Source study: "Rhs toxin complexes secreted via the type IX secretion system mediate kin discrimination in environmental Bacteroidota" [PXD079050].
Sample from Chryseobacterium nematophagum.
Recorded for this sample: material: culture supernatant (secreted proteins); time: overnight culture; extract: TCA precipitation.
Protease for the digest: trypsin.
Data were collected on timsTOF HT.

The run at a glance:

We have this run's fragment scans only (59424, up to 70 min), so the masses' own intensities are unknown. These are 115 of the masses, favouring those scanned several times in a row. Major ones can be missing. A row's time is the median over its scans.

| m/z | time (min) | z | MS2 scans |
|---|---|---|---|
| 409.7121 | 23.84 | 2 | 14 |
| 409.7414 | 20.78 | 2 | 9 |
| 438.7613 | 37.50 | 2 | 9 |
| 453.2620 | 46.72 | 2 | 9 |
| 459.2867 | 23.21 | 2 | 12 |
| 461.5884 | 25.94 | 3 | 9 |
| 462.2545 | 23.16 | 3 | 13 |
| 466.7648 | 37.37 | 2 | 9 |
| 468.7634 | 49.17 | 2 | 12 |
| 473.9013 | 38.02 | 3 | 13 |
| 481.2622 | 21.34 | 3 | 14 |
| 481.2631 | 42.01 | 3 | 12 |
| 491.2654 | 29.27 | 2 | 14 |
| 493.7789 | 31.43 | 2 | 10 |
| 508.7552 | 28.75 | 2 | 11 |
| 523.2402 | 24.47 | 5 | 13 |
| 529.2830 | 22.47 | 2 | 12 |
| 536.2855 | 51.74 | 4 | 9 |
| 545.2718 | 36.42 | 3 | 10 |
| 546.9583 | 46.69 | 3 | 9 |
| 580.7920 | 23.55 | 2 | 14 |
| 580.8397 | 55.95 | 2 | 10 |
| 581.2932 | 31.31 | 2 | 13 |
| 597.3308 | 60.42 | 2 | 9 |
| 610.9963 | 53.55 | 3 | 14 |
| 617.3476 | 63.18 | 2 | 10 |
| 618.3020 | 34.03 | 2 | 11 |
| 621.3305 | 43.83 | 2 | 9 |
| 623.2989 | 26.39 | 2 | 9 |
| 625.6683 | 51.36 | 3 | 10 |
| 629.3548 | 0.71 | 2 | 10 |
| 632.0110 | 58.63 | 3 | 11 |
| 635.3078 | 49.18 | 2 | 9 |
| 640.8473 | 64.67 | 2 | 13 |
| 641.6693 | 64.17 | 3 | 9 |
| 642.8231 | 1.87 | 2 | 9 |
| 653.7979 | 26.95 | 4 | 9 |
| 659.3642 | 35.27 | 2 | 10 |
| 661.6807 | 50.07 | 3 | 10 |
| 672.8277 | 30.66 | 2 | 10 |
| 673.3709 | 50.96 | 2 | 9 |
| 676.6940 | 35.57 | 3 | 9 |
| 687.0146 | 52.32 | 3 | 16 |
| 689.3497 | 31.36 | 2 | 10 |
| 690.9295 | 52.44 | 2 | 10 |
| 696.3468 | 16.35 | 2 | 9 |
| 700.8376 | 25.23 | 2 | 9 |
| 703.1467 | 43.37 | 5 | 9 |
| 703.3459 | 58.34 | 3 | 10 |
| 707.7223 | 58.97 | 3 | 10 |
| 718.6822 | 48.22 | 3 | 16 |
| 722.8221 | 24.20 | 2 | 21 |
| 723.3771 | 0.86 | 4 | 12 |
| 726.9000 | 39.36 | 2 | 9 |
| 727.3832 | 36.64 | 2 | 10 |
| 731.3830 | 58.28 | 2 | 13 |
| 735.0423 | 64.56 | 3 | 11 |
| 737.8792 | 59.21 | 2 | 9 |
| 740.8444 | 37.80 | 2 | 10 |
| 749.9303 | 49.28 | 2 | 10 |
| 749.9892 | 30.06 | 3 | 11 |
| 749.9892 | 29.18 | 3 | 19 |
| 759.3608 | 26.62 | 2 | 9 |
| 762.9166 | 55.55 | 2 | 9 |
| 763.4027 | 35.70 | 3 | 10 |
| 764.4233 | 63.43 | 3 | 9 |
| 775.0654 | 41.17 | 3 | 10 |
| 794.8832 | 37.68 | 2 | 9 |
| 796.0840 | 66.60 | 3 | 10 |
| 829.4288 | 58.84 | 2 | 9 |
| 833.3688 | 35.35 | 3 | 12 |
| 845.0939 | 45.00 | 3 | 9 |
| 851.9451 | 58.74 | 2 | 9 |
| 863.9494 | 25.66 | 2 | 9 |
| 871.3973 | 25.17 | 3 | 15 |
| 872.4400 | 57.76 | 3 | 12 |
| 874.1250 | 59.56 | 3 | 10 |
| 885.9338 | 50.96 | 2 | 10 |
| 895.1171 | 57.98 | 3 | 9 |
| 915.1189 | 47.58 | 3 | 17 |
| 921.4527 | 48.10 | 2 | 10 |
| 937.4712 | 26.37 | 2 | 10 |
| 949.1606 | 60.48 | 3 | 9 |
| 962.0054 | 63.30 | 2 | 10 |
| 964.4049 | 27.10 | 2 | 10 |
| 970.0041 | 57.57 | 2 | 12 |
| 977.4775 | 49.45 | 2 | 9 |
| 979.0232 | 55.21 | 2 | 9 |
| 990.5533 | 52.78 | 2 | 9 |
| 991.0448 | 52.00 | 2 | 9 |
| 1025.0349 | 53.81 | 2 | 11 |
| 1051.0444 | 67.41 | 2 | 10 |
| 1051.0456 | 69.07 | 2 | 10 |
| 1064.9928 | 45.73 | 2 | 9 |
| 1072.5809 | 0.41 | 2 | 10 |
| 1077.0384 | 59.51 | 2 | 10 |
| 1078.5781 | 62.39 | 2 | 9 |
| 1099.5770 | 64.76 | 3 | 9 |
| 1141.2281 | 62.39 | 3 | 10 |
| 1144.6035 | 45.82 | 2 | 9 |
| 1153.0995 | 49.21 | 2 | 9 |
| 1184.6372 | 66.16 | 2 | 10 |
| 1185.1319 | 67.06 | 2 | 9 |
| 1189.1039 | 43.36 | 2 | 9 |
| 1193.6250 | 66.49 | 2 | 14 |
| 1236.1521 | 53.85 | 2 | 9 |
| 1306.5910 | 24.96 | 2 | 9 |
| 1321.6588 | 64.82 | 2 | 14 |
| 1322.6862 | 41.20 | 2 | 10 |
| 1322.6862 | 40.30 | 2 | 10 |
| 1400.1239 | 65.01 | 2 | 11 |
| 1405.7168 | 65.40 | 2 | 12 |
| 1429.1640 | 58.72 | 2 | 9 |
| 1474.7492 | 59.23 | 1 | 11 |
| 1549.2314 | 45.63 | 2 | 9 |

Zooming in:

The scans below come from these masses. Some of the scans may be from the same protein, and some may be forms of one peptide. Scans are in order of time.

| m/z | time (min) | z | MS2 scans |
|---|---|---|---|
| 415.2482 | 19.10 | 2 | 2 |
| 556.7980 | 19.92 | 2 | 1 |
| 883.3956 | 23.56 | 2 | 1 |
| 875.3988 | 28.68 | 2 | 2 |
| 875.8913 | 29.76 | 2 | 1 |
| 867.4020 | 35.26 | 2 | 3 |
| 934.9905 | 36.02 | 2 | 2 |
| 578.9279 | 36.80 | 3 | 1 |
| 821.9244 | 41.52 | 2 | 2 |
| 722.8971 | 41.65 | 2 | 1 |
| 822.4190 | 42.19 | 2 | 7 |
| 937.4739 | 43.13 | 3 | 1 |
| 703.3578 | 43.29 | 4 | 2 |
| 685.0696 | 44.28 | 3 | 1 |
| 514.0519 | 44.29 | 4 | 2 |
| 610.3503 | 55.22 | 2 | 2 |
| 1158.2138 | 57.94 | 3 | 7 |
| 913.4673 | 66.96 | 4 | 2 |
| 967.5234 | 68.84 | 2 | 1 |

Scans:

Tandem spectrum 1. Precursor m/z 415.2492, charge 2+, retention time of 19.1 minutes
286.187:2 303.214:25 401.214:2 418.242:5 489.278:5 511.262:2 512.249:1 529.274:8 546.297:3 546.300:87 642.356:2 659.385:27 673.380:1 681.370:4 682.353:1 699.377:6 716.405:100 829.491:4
ID: LGLGADKR - 99%
Matched peaks: {"303.214": "y2", "418.242": "y3", "489.278": "y4", "546.300": "y5", "659.385": "y6", "716.405": "y7", "286.187": "y2-NH3", "401.214": "y3-NH3", "529.274": "y5-NH3", "642.356": "y6-NH3", "699.377": "y7-NH3", "829.491": "precursor"}

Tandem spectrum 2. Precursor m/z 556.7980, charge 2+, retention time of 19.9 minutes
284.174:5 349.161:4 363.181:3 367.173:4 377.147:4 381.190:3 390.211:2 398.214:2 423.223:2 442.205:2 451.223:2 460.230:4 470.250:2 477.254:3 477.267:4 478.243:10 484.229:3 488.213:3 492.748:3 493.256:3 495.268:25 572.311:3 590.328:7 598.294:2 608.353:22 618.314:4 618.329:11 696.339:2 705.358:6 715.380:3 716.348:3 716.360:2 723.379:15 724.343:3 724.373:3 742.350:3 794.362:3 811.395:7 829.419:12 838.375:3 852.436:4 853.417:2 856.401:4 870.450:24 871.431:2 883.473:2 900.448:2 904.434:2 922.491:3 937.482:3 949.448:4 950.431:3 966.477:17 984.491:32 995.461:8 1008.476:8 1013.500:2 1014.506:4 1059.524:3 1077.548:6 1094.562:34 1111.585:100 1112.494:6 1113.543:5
ID: KNFDLPNHK - 99%
Matched peaks: {"284.174": "y2", "398.214": "y3", "495.268": "y4", "608.353": "y5", "723.379": "y6", "870.450": "y7", "984.491": "y8", "492.748": "y8++", "390.211": "b3", "618.329": "b5", "715.380": "b6", "829.419": "b7", "966.477": "b8", "381.190": "y3-NH3", "477.254": "y4-H2O", "478.243": "y4-NH3", "705.358": "y6-H2O", "852.436": "y7-H2O", "853.417": "y7-NH3", "484.229": "y8-NH3++", "488.213": "b4-NH3", "949.448": "b8-NH3", "590.328": "a5", "349.161": "PNH internal", "377.147": "NFD internal"}

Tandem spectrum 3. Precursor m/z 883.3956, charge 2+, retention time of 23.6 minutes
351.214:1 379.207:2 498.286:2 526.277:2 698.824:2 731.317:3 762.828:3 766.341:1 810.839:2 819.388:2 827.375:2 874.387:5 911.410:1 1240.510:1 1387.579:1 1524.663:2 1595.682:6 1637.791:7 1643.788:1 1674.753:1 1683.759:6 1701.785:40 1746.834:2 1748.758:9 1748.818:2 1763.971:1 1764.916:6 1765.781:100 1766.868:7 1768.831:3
ID: GLAHFM(+15.99)EHM(+15.99)NFNGTK - 90%
Matched peaks: {"827.375": "y7", "1240.510": "y10", "1387.579": "y11", "1524.663": "y12", "762.828": "y12++", "1595.682": "y13", "379.207": "b4", "526.277": "b5", "731.317": "b12++", "351.214": "a4", "498.286": "a5", "874.387": "precursor-H2O++", "1765.781": "precursor"}

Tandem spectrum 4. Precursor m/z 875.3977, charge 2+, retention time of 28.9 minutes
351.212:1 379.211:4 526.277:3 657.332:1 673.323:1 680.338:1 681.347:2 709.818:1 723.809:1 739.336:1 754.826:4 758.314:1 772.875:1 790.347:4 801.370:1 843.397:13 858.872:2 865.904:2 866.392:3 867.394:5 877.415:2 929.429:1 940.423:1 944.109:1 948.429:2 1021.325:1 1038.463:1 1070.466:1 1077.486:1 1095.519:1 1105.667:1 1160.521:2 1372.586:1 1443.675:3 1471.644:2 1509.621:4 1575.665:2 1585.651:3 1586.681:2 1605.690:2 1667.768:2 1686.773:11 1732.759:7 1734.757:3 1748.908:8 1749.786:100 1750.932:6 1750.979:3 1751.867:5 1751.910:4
Compared with scan 3, the neutral mass is about 16.00 Da lighter. The peaks in common include scan 3's b4 and b5. Moved by the same mass, divided by the ion's charge: scan 3's y12++ to 754.826.
ID: GLAHFM(+15.99)EHMNFNGTK - 90%
Matched peaks: {"680.338": "y6", "948.429": "y8", "1077.486": "y9", "754.826": "y12++", "790.347": "y13++", "379.211": "b4", "526.277": "b5", "673.323": "b6", "1070.466": "b9", "1160.521": "y10-CH4SO", "1585.651": "b14-H2O", "1586.681": "b14-NH3", "843.397": "precursor-CH4SO++", "866.392": "precursor-H2O++", "1749.786": "precursor"}

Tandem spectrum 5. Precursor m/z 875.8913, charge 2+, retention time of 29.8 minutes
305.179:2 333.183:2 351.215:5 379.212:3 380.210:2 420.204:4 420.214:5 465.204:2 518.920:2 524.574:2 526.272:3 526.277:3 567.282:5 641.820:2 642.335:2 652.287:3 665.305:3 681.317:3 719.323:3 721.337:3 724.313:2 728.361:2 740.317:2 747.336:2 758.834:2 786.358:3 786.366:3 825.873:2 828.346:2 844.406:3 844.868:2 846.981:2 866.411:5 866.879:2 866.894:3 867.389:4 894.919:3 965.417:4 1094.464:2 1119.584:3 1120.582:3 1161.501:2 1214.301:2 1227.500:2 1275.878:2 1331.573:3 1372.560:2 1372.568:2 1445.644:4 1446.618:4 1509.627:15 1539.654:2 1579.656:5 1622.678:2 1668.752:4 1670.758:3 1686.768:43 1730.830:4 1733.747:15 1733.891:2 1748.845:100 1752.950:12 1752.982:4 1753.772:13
Compared with scan 4, the neutral mass is about 0.99 Da heavier. Recurring here: scan 4's b4 and b5. Moved by the same mass: scan 4's y6 to 681.317.
ID: GLAHFMEHM(+15.99)NFN(+0.98)GTK - 98%
Matched peaks: {"305.179": "y3", "420.204": "y4", "567.282": "y5", "681.317": "y6", "828.346": "y7", "965.417": "y8", "1094.464": "y9", "1372.568": "y11", "1509.627": "y12", "379.212": "b4", "526.277": "b5", "786.358": "b7", "1331.573": "b11", "1446.618": "b12", "1161.501": "y10-CH4SO", "351.215": "a4", "866.879": "precursor-H2O++", "867.389": "precursor-NH3++"}

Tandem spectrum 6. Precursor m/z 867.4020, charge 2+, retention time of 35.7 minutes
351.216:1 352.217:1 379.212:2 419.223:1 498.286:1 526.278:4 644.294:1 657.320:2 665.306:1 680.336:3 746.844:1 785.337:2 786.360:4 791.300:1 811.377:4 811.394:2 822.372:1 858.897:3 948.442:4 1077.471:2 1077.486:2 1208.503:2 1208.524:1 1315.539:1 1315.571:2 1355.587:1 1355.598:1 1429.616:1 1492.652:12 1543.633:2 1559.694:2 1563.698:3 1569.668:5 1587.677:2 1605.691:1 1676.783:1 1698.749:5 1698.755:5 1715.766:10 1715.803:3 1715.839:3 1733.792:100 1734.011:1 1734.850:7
Relative to scan 4, this peptide measures about 15.99 Da lighter. Recurring here: scan 4's b4, b5, y6, y8 and y9. Moved by the same mass: scan 4's b6 to 657.320.
ID: GLAHFMEHMNFNGTK - 99%
Matched peaks: {"419.223": "y4", "680.336": "y6", "811.377": "y7", "948.442": "y8", "1077.486": "y9", "1208.524": "y10", "1355.587": "y11", "1492.652": "y12", "1563.698": "y13", "1676.783": "y14", "379.212": "b4", "526.278": "b5", "657.320": "b6", "786.360": "b7", "1315.571": "b11", "1429.616": "b12", "1587.677": "b14", "1569.668": "b14-H2O", "785.337": "b14-H2O++", "351.216": "a4", "498.286": "a5", "1559.694": "a14", "858.897": "precursor-NH3++", "1733.792": "precursor"}

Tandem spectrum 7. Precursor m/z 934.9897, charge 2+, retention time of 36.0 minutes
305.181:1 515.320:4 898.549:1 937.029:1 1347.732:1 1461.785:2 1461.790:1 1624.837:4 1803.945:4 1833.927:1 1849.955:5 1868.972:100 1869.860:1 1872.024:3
ID: MLYNSQYANRLPIGTK - 90%
Matched peaks: {"305.181": "y3", "515.320": "y5", "898.549": "y8", "1347.732": "y12", "1461.785": "y13", "1624.837": "y14", "1868.972": "precursor"}

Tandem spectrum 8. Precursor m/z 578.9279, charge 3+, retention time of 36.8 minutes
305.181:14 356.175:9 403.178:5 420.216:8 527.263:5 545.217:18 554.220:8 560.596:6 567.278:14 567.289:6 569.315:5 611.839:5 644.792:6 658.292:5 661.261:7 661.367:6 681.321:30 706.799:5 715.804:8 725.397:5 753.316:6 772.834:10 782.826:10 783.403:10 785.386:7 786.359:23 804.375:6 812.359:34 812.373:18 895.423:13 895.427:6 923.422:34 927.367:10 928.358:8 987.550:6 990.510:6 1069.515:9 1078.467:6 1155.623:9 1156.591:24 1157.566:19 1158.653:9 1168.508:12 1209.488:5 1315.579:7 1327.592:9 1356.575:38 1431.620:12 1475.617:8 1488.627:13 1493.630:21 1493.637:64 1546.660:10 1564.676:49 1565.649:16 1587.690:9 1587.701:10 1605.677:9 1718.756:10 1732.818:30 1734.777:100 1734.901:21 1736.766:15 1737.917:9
Compared with scan 6, this peptide measures about 0.97 Da heavier. Recurring here: that scan's b7 and b11. Moved by the same mass: that scan's y6 to 681.321, y7 to 812.359, y9 to 1078.467, y10 to 1209.488, y11 to 1356.575.
ID: GLAHFMEHMNFN(+0.98)GTK - 99%
Matched peaks: {"305.181": "y3", "420.216": "y4", "567.278": "y5", "681.321": "y6", "812.359": "y7", "1078.467": "y9", "1209.488": "y10", "1356.575": "y11", "1493.630": "y12", "1564.676": "y13", "782.826": "y13++", "786.359": "b7", "923.422": "b8", "1168.508": "b10", "1315.579": "b11", "658.292": "b11++", "715.804": "b12++", "403.178": "y4-NH3", "1475.617": "y12-H2O", "1546.660": "y13-H2O", "706.799": "b12-H2O++", "895.427": "a8", "1734.777": "precursor", "356.175": "AHF internal", "545.217": "HFME internal"}

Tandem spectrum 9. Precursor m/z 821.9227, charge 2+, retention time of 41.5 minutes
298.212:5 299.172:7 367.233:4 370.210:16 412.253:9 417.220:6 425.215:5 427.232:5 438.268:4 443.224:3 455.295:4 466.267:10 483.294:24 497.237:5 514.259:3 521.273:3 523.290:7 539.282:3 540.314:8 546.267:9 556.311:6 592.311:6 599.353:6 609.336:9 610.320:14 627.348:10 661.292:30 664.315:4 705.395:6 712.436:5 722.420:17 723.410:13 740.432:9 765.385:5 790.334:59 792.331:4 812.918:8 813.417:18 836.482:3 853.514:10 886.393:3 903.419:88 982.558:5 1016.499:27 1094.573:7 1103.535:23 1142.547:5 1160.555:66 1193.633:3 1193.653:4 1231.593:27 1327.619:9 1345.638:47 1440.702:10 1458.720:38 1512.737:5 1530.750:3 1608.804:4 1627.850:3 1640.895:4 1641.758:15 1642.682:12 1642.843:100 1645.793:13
ID: LAINAGSILEDENQR - 99%
Matched peaks: {"417.220": "y3", "546.267": "y4", "661.292": "y5", "790.334": "y6", "903.419": "y7", "1016.499": "y8", "1103.535": "y9", "1160.555": "y10", "1231.593": "y11", "1345.638": "y12", "1458.720": "y13", "765.385": "y14++", "298.212": "b3", "412.253": "b4", "483.294": "b5", "540.314": "b6", "627.348": "b7", "740.432": "b8", "853.514": "b9", "982.558": "b10", "886.393": "y7-NH3", "1142.547": "y10-H2O", "1327.619": "y12-H2O", "664.315": "y12-H2O++", "1440.702": "y13-H2O", "1512.737": "y14-NH3", "466.267": "b5-NH3", "523.290": "b6-NH3", "609.336": "b7-H2O", "610.320": "b7-NH3", "722.420": "b8-H2O", "723.410": "b8-NH3", "836.482": "b9-NH3", "455.295": "a5", "599.353": "a7", "712.436": "a8", "812.918": "precursor-H2O++", "813.417": "precursor-NH3++", "1642.843": "precursor", "299.172": "AIN internal", "370.210": "AINA internal"}

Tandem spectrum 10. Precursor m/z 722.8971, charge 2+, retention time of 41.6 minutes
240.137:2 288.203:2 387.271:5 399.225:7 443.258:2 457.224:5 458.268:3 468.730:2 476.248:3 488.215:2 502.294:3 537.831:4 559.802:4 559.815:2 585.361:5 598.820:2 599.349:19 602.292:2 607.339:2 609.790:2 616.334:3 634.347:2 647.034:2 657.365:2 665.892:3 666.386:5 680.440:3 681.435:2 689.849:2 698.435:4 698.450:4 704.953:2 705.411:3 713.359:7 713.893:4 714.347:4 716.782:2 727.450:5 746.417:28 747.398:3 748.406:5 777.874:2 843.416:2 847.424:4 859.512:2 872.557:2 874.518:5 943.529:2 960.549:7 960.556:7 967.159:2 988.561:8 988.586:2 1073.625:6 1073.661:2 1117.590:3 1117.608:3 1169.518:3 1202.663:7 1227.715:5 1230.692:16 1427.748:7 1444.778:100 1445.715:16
ID: DVLQ(+0.98)NFKPDVIR - 99%
Matched peaks: {"288.203": "y2", "387.271": "y3", "502.294": "y4", "599.349": "y5", "727.450": "y6", "874.518": "y7", "988.561": "y8", "1117.608": "y9", "1230.692": "y10", "457.224": "b4", "607.339": "y10-NH3++", "713.893": "precursor-H2O++", "1444.778": "precursor"}

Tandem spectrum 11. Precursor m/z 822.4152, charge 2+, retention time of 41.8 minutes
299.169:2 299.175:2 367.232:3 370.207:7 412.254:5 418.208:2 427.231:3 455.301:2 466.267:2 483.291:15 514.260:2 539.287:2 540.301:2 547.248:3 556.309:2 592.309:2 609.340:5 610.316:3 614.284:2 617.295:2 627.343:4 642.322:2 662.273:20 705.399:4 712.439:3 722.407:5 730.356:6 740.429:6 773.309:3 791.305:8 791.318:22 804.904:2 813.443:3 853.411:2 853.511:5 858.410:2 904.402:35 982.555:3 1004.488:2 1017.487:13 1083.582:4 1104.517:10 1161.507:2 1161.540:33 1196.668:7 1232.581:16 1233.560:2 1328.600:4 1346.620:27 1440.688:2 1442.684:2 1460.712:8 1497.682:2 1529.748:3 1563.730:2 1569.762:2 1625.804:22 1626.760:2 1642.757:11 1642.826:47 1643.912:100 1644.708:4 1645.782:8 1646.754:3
Against scan 9, the neutral mass is about 0.99 Da heavier. Recurring here: that scan's b4, b5, b7, b8, b9 and b10. Shifted by that mass: that scan's y3 to 418.208, y4 to 547.248, y5 to 662.273, y6 to 791.318, y7 to 904.402.
ID: LAINAGSILEDENQ(+0.98)R - 70%; LAINAGSILEDEN(+0.98)QR - 25%
Matched peaks, assuming the first: {"418.208": "y3", "547.248": "y4", "662.273": "y5", "791.318": "y6", "904.402": "y7", "1017.487": "y8", "1104.517": "y9", "1161.540": "y10", "1232.581": "y11", "1346.620": "y12", "730.356": "y13++", "412.254": "b4", "483.291": "b5", "627.343": "b7", "740.429": "b8", "853.511": "b9", "982.555": "b10", "773.309": "y6-H2O", "1328.600": "y12-H2O", "1442.684": "y13-NH3", "466.267": "b5-NH3", "609.340": "b7-H2O", "610.316": "b7-NH3", "455.301": "a5", "712.439": "a8", "370.207": "AINA internal"}

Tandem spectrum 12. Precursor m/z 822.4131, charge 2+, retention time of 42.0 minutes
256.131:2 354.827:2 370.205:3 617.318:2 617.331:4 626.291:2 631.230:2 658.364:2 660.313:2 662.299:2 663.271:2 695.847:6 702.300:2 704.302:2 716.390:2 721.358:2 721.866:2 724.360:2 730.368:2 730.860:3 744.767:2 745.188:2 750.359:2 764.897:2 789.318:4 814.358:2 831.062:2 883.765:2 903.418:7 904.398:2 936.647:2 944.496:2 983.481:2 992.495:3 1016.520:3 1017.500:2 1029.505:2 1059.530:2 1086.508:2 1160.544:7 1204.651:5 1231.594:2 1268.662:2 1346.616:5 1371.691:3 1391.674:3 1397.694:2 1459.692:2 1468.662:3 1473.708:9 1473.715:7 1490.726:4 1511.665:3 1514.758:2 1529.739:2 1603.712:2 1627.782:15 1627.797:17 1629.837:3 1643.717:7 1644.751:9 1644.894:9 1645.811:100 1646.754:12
Relative to scan 9, this peptide measures about 0.98 Da heavier. Shared peaks include that scan's y7, y8, y10 and y11. Moved by the same mass: that scan's y12 to 1346.616, y13 to 1459.692.
ID: LAIN(+0.98)AGSILEDENQR - 70%
Matched peaks: {"903.418": "y7", "1016.520": "y8", "1160.544": "y10", "1231.594": "y11", "1346.616": "y12", "1459.692": "y13", "730.368": "y13++", "1086.508": "y9-NH3", "721.358": "y13-H2O++"}

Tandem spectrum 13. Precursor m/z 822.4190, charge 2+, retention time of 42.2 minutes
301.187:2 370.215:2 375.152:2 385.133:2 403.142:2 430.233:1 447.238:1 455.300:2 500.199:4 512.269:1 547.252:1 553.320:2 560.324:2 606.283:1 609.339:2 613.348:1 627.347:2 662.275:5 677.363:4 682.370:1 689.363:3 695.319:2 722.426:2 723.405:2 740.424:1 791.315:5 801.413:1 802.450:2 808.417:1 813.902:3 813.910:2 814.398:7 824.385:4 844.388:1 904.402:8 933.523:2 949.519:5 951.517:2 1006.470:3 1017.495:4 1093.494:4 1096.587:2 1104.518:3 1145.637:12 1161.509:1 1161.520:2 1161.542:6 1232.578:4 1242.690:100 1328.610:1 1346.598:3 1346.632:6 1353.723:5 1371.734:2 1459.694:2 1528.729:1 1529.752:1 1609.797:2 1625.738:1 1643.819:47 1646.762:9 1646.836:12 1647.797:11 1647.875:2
Relative to scan 9, this peptide measures about 0.99 Da heavier. Recurring here: scan 9's b7 and b8. Shifted by that mass: scan 9's y4 to 547.252, y5 to 662.275, y6 to 791.315, y7 to 904.402, y8 to 1017.495.
ID: LAINAGSILEDENQ(+0.98)R - 70%; LAINAGSILEDEN(+0.98)QR - 30%
Matched peaks, assuming the first: {"547.252": "y4", "662.275": "y5", "791.315": "y6", "904.402": "y7", "1017.495": "y8", "1104.518": "y9", "1161.542": "y10", "1232.578": "y11", "1346.632": "y12", "1459.694": "y13", "627.347": "b7", "740.424": "b8", "1328.610": "y12-H2O", "609.339": "b7-H2O", "722.426": "b8-H2O", "723.405": "b8-NH3", "813.902": "precursor-NH3++", "1643.819": "precursor"}

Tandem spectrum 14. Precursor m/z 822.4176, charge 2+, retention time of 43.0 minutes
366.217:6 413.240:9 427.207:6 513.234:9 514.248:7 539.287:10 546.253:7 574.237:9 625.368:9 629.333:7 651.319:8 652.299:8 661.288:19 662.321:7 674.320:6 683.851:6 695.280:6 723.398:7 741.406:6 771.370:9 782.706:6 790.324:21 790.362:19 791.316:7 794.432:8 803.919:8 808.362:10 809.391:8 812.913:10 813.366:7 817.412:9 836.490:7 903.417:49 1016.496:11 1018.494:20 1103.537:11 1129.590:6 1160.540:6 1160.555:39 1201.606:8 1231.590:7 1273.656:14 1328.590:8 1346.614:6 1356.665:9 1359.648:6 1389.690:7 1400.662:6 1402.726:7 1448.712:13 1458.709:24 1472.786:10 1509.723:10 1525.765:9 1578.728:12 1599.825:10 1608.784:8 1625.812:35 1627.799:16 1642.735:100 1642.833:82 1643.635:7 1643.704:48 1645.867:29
Compared with scan 9, the neutral mass is about 0.99 Da heavier. Recurring here: scan 9's y4, y5, y6, y7, y8, y9, y10 and y11. Moved by the same mass: scan 9's b4 to 413.240, b8 to 741.406, y12 to 1346.614.
ID: LAIN(+0.98)AGSILEDENQR - 95%
Matched peaks: {"546.253": "y4", "661.288": "y5", "790.324": "y6", "903.417": "y7", "1016.496": "y8", "1103.537": "y9", "1160.555": "y10", "1231.590": "y11", "1346.614": "y12", "413.240": "b4", "741.406": "b8", "1328.590": "y12-H2O", "723.398": "b8-H2O", "836.490": "b9-H2O"}

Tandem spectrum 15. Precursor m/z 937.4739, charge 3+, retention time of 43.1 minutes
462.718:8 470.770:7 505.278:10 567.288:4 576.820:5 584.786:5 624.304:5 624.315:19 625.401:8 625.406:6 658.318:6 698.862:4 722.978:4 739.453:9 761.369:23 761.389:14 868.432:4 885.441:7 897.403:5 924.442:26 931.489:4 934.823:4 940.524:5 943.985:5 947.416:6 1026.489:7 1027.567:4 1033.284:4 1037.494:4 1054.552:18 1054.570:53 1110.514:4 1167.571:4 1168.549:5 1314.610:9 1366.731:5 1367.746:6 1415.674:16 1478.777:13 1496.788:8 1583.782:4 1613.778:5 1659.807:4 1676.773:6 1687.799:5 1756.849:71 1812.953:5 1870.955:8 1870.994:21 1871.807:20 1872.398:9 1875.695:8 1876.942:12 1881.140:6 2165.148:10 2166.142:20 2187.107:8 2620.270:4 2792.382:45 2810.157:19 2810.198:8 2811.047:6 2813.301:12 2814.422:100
ID: LRELINSNNPPFTFGSVYHGGTYAR - 99%
Matched peaks: {"567.288": "y5", "624.315": "y6", "761.369": "y7", "924.442": "y8", "462.718": "y8++", "1110.514": "y10", "1167.571": "y11", "1314.610": "y12", "1415.674": "y13", "1659.807": "y15", "1756.849": "y16", "625.401": "b5", "739.453": "b6", "940.524": "b8", "470.770": "b8++", "1054.570": "b9", "1496.788": "b13", "943.985": "b17++", "2187.107": "b19", "1478.777": "b13-H2O", "885.441": "b16-H2O++"}

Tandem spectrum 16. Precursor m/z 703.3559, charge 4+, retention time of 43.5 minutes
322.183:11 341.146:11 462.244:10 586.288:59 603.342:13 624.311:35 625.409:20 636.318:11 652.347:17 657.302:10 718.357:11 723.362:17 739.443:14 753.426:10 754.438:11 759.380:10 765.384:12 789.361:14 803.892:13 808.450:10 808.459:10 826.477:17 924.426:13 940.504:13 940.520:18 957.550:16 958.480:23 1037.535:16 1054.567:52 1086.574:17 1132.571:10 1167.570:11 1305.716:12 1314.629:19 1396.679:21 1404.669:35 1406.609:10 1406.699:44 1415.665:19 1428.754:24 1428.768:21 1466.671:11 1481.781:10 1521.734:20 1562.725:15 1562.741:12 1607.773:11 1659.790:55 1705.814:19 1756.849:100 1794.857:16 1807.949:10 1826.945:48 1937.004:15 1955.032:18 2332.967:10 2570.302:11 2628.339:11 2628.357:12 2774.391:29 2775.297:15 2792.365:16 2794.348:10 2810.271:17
The same neutral mass as scan 15, at another charge and at about the same time. Shared peaks include that scan's b9, y6, y8, y11, y12, y13, y15 and y16.
ID: LRELINSNNPPFTFGSVYHGGTYAR - 99%
Matched peaks: {"624.311": "y6", "924.426": "y8", "1167.570": "y11", "1314.629": "y12", "1415.665": "y13", "1562.741": "y14", "1659.790": "y15", "1756.849": "y16", "586.288": "y16+++", "625.409": "b5", "739.443": "b6", "826.477": "b7", "940.520": "b8", "1054.567": "b9", "808.459": "b7-H2O", "462.244": "b8-NH3++", "1037.535": "b9-NH3"}

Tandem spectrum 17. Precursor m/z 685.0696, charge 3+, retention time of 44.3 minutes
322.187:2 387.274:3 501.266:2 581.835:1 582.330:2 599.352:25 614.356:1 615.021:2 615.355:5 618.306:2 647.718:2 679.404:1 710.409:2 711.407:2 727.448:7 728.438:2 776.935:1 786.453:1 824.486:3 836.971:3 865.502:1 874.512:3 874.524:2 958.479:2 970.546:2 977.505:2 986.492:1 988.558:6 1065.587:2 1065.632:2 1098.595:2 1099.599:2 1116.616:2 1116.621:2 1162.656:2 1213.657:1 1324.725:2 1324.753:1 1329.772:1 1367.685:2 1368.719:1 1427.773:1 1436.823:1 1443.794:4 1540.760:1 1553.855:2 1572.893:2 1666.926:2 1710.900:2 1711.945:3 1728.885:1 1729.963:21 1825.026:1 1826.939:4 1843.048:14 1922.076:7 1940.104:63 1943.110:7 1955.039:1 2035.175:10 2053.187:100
Relative to scan 10, this peptide measures about 608.41 Da heavier. Shared peaks include that scan's y3, y5, y6, y7 and y8. Shifted by that mass: scan 10's b4 to 1065.632 (b10 here).
ID: LPIGTKDVLQNFKPDVIR - 99%
Matched peaks: {"387.274": "y3", "599.352": "y5", "727.448": "y6", "874.512": "y7", "988.558": "y8", "1116.616": "y9", "615.355": "y10++", "1443.794": "y12", "786.453": "y13++", "836.971": "y14++", "1729.963": "y15", "1843.048": "y16", "615.021": "y16+++", "1940.104": "y17", "970.546": "y17++", "824.486": "b8", "1065.632": "b10", "1666.926": "b15", "582.330": "y5-NH3", "1098.595": "y9-H2O", "1099.599": "y9-NH3", "1711.945": "y15-H2O", "1825.026": "y16-H2O", "1922.076": "y17-H2O", "1162.656": "b11-NH3", "581.835": "b11-NH3++", "1436.823": "b13-H2O", "2053.187": "precursor"}

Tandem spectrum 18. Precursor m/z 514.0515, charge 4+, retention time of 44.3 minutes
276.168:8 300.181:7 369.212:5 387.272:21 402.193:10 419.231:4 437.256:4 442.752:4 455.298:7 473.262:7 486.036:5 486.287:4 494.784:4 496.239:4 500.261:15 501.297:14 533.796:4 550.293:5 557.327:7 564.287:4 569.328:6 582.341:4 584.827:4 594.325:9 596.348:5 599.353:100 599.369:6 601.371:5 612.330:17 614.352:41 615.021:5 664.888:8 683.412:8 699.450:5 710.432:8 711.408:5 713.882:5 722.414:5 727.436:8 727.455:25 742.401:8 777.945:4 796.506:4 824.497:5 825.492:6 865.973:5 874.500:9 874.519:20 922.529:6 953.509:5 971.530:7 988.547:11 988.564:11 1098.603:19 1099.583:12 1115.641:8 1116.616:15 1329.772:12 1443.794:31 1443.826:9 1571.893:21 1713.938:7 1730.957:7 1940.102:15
Same neutral mass as scan 17, in a different charge state and at about the same time. Recurring here: scan 17's y5, y6, y7, y8, y9, y12, y16+++ and y17.
ID: LPIGTKDVLQNFKPDVIR - 99%
Matched peaks: {"387.272": "y3", "599.353": "y5", "300.181": "y5++", "727.455": "y6", "874.519": "y7", "988.564": "y8", "494.784": "y8++", "1116.616": "y9", "664.888": "y11++", "1443.794": "y12", "722.414": "y12++", "1571.893": "y13", "615.021": "y16+++", "1940.102": "y17", "824.497": "b8", "710.432": "y6-NH3", "971.530": "y8-NH3", "1098.603": "y9-H2O", "1099.583": "y9-NH3", "550.293": "y9-NH3++", "713.882": "y12-NH3++", "777.945": "y13-NH3++", "874.500": "b16-H2O++", "369.212": "PIGT internal"}

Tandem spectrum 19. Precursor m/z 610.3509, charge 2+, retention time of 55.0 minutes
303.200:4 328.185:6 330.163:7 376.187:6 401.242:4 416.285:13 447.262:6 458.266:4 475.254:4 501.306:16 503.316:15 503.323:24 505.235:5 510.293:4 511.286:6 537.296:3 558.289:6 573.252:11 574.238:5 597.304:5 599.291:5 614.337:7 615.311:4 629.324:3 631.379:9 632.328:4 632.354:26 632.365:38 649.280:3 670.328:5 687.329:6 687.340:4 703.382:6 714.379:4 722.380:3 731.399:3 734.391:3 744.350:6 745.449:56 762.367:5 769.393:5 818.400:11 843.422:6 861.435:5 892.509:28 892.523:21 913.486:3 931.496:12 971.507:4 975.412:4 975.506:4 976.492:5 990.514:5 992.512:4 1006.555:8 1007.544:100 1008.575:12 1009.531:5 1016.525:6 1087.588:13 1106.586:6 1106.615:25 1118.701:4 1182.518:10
ID: LVDFLQ(+0.98)SIGVK - 99%
Matched peaks: {"303.200": "y3", "416.285": "y4", "503.316": "y5", "632.365": "y6", "745.449": "y7", "892.509": "y8", "1007.544": "y9", "1106.615": "y10", "328.185": "b3", "475.254": "b4", "990.514": "y9-NH3", "447.262": "a4", "330.163": "LQ(+0.98)S internal", "376.187": "DFL internal"}

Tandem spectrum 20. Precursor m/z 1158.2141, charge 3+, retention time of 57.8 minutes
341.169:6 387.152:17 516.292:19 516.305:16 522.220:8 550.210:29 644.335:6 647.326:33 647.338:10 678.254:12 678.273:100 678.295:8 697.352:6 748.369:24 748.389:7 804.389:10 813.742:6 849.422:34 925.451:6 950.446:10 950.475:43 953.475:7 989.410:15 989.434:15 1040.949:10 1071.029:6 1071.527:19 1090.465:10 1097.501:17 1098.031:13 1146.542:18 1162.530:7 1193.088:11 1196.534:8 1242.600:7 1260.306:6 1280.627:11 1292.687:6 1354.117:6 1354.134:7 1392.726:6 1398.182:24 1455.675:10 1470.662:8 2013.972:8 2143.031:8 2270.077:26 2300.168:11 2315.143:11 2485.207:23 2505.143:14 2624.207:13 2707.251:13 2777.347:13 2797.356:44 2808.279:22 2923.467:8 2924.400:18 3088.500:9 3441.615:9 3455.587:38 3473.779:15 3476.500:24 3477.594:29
ID: DAEAYQPDVTIEQYNQSQIESLTTTMLNNR - 45%; DAEAYQPDVTIEQYNQSQIESITTTMLNNR - 45%
Matched peaks, assuming the first: {"516.292": "y4", "647.326": "y5", "748.369": "y6", "849.422": "y7", "950.475": "y8", "1392.726": "y12", "925.451": "y16++", "1071.029": "y18++", "2270.077": "y19", "1242.600": "y21++", "1398.182": "y24++", "2923.467": "y25", "387.152": "b4", "550.210": "b5", "678.273": "b6", "989.410": "b9", "1090.465": "b10", "2624.207": "b23", "2777.347": "y24-H2O", "2505.143": "b22-H2O", "2707.251": "b24-H2O", "2808.279": "b25-H2O", "522.220": "a5"}

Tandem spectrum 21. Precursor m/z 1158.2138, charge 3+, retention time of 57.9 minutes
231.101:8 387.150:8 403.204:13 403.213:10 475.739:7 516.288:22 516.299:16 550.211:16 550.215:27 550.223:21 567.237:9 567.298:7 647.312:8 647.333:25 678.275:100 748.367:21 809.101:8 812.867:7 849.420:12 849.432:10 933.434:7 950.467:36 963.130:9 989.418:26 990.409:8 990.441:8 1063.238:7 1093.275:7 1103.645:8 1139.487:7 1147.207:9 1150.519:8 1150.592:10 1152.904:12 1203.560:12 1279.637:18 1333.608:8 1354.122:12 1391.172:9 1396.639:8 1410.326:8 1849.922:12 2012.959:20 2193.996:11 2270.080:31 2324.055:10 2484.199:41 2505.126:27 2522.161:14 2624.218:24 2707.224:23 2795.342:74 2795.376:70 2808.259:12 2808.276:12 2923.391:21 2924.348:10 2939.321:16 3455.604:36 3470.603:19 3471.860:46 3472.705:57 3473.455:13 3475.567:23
ID: DAEAYQPDVTIEQYNQSQIESLTTTMLNNR - 50%; DAEAYQPDVTIEQYNQSQIESITTTMLNNR - 50%
Matched peaks, assuming the first: {"403.204": "y3", "516.288": "y4", "647.333": "y5", "748.367": "y6", "849.420": "y7", "950.467": "y8", "475.739": "y8++", "1150.592": "y10", "1279.637": "y11", "1849.922": "y16", "2012.959": "y17", "2270.080": "y19", "2484.199": "y21", "2795.342": "y24", "2923.391": "y25", "387.150": "b4", "550.215": "b5", "678.275": "b6", "989.418": "b9", "1203.560": "b11", "2193.996": "b19", "2624.218": "b23", "933.434": "y8-NH3", "2505.126": "b22-H2O", "2707.224": "b24-H2O", "2808.276": "b25-H2O", "2939.321": "b26-H2O"}

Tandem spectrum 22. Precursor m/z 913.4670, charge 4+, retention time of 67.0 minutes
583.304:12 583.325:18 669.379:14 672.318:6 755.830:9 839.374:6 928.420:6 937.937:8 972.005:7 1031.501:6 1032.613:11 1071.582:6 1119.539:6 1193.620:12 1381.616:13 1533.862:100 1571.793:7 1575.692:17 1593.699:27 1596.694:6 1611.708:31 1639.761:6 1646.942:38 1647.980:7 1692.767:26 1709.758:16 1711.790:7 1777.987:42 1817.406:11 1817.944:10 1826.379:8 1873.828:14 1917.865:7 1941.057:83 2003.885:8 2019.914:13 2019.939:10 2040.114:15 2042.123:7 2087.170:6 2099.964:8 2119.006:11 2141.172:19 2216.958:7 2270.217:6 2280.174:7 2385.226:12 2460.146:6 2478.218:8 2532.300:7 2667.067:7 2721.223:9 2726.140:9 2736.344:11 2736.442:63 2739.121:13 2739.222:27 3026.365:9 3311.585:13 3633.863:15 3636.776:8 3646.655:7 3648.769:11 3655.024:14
ID: FGQHLNAYTSFDETVYMLPVPLDKPGNLDAGLK - 90%
Matched peaks: {"669.379": "y13++", "1533.862": "y15", "1646.942": "y16", "1777.987": "y17", "1941.057": "y18", "2040.114": "y19", "2141.172": "y20", "2270.217": "y21", "2385.226": "y22", "2532.300": "y23", "583.304": "b5", "1119.539": "b10", "1381.616": "b12", "755.830": "b13++", "1611.708": "b14", "1873.828": "b16", "1593.699": "b14-H2O", "1692.767": "b15-H2O", "928.420": "b16-H2O++", "2099.964": "b18-H2O"}

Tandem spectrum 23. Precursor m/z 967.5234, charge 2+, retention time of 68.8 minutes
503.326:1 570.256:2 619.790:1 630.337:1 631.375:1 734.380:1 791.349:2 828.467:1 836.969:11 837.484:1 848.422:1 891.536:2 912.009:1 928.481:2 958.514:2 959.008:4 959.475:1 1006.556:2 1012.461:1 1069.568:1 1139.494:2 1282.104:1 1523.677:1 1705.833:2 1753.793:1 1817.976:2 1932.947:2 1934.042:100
ID: NFPDNKLVDFLQSIGVK - 90%
Matched peaks: {"503.326": "y5", "631.375": "y6", "891.536": "y8", "1006.556": "y9", "836.969": "y15++", "928.481": "b8", "828.467": "y15-NH3++", "958.514": "precursor-H2O++", "959.008": "precursor-NH3++", "1934.042": "precursor"}

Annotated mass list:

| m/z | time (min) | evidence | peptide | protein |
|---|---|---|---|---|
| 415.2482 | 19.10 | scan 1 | LGLGADKR | Insulinase family protein (A0A3M7L9I9) |
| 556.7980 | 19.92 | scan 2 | KNFDLPNHK | Insulinase family protein (A0A3M7L9I9) |
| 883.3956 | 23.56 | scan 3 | GLAHFM(+15.99)EHM(+15.99)NFNGTK | Insulinase family protein (A0A3M7L9I9) |
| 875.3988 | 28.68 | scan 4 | GLAHFM(+15.99)EHMNFNGTK | Insulinase family protein (A0A3M7L9I9) |
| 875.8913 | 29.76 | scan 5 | GLAHFMEHM(+15.99)NFN(+0.98)GTK | Insulinase family protein (A0A3M7L9I9) |
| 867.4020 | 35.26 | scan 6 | GLAHFMEHMNFNGTK | Insulinase family protein (A0A3M7L9I9) |
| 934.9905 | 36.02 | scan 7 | MLYNSQYANRLPIGTK | Insulinase family protein (A0A3M7L9I9) |
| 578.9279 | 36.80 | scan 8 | GLAHFMEHMNFN(+0.98)GTK | Insulinase family protein (A0A3M7L9I9) |
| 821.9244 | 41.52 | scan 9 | LAINAGSILEDENQR | Insulinase family protein (A0A3M7L9I9) |
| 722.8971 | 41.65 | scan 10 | DVLQ(+0.98)NFKPDVIR | Insulinase family protein (A0A3M7L9I9) |
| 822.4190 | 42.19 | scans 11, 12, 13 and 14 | LAIN(+0.98)AGSILEDENQR | Insulinase family protein (A0A3M7L9I9) |
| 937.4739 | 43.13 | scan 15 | LRELINSNNPPFTFGSVYHGGTYAR | Insulinase family protein (A0A3M7L9I9) |
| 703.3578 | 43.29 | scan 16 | LRELINSNNPPFTFGSVYHGGTYAR | Insulinase family protein (A0A3M7L9I9) |
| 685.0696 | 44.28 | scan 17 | LPIGTKDVLQNFKPDVIR | Insulinase family protein (A0A3M7L9I9) |
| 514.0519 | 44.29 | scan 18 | LPIGTKDVLQNFKPDVIR | Insulinase family protein (A0A3M7L9I9) |
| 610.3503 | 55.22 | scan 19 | LVDFLQ(+0.98)SIGVK | Insulinase family protein (A0A3M7L9I9) |
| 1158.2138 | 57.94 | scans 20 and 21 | DAEAYQPDVTIEQYNQSQIESLTTTMLNNR (I or L uncertain) | Insulinase family protein (A0A3M7L9I9) |
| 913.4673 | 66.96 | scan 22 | FGQHLNAYTSFDETVYMLPVPLDKPGNLDAGLK | Insulinase family protein (A0A3M7L9I9) |
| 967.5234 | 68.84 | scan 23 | NFPDNKLVDFLQSIGVK | Insulinase family protein (A0A3M7L9I9) |

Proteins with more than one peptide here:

- Scans 1, 2, 3, 4, 5, 6, 7, 8, 9, 10, 11, 13, 14, 15, 16, 17, 18, 19, 20, 21, 22 and 23: 12 peptides of Insulinase family protein (D1632_06190, A0A3M7L9I9). These scans cover residues 56-135, 164-171, 180-207, 253-261 and 284-338 of its 952 residues. Scan 12 may belong here too.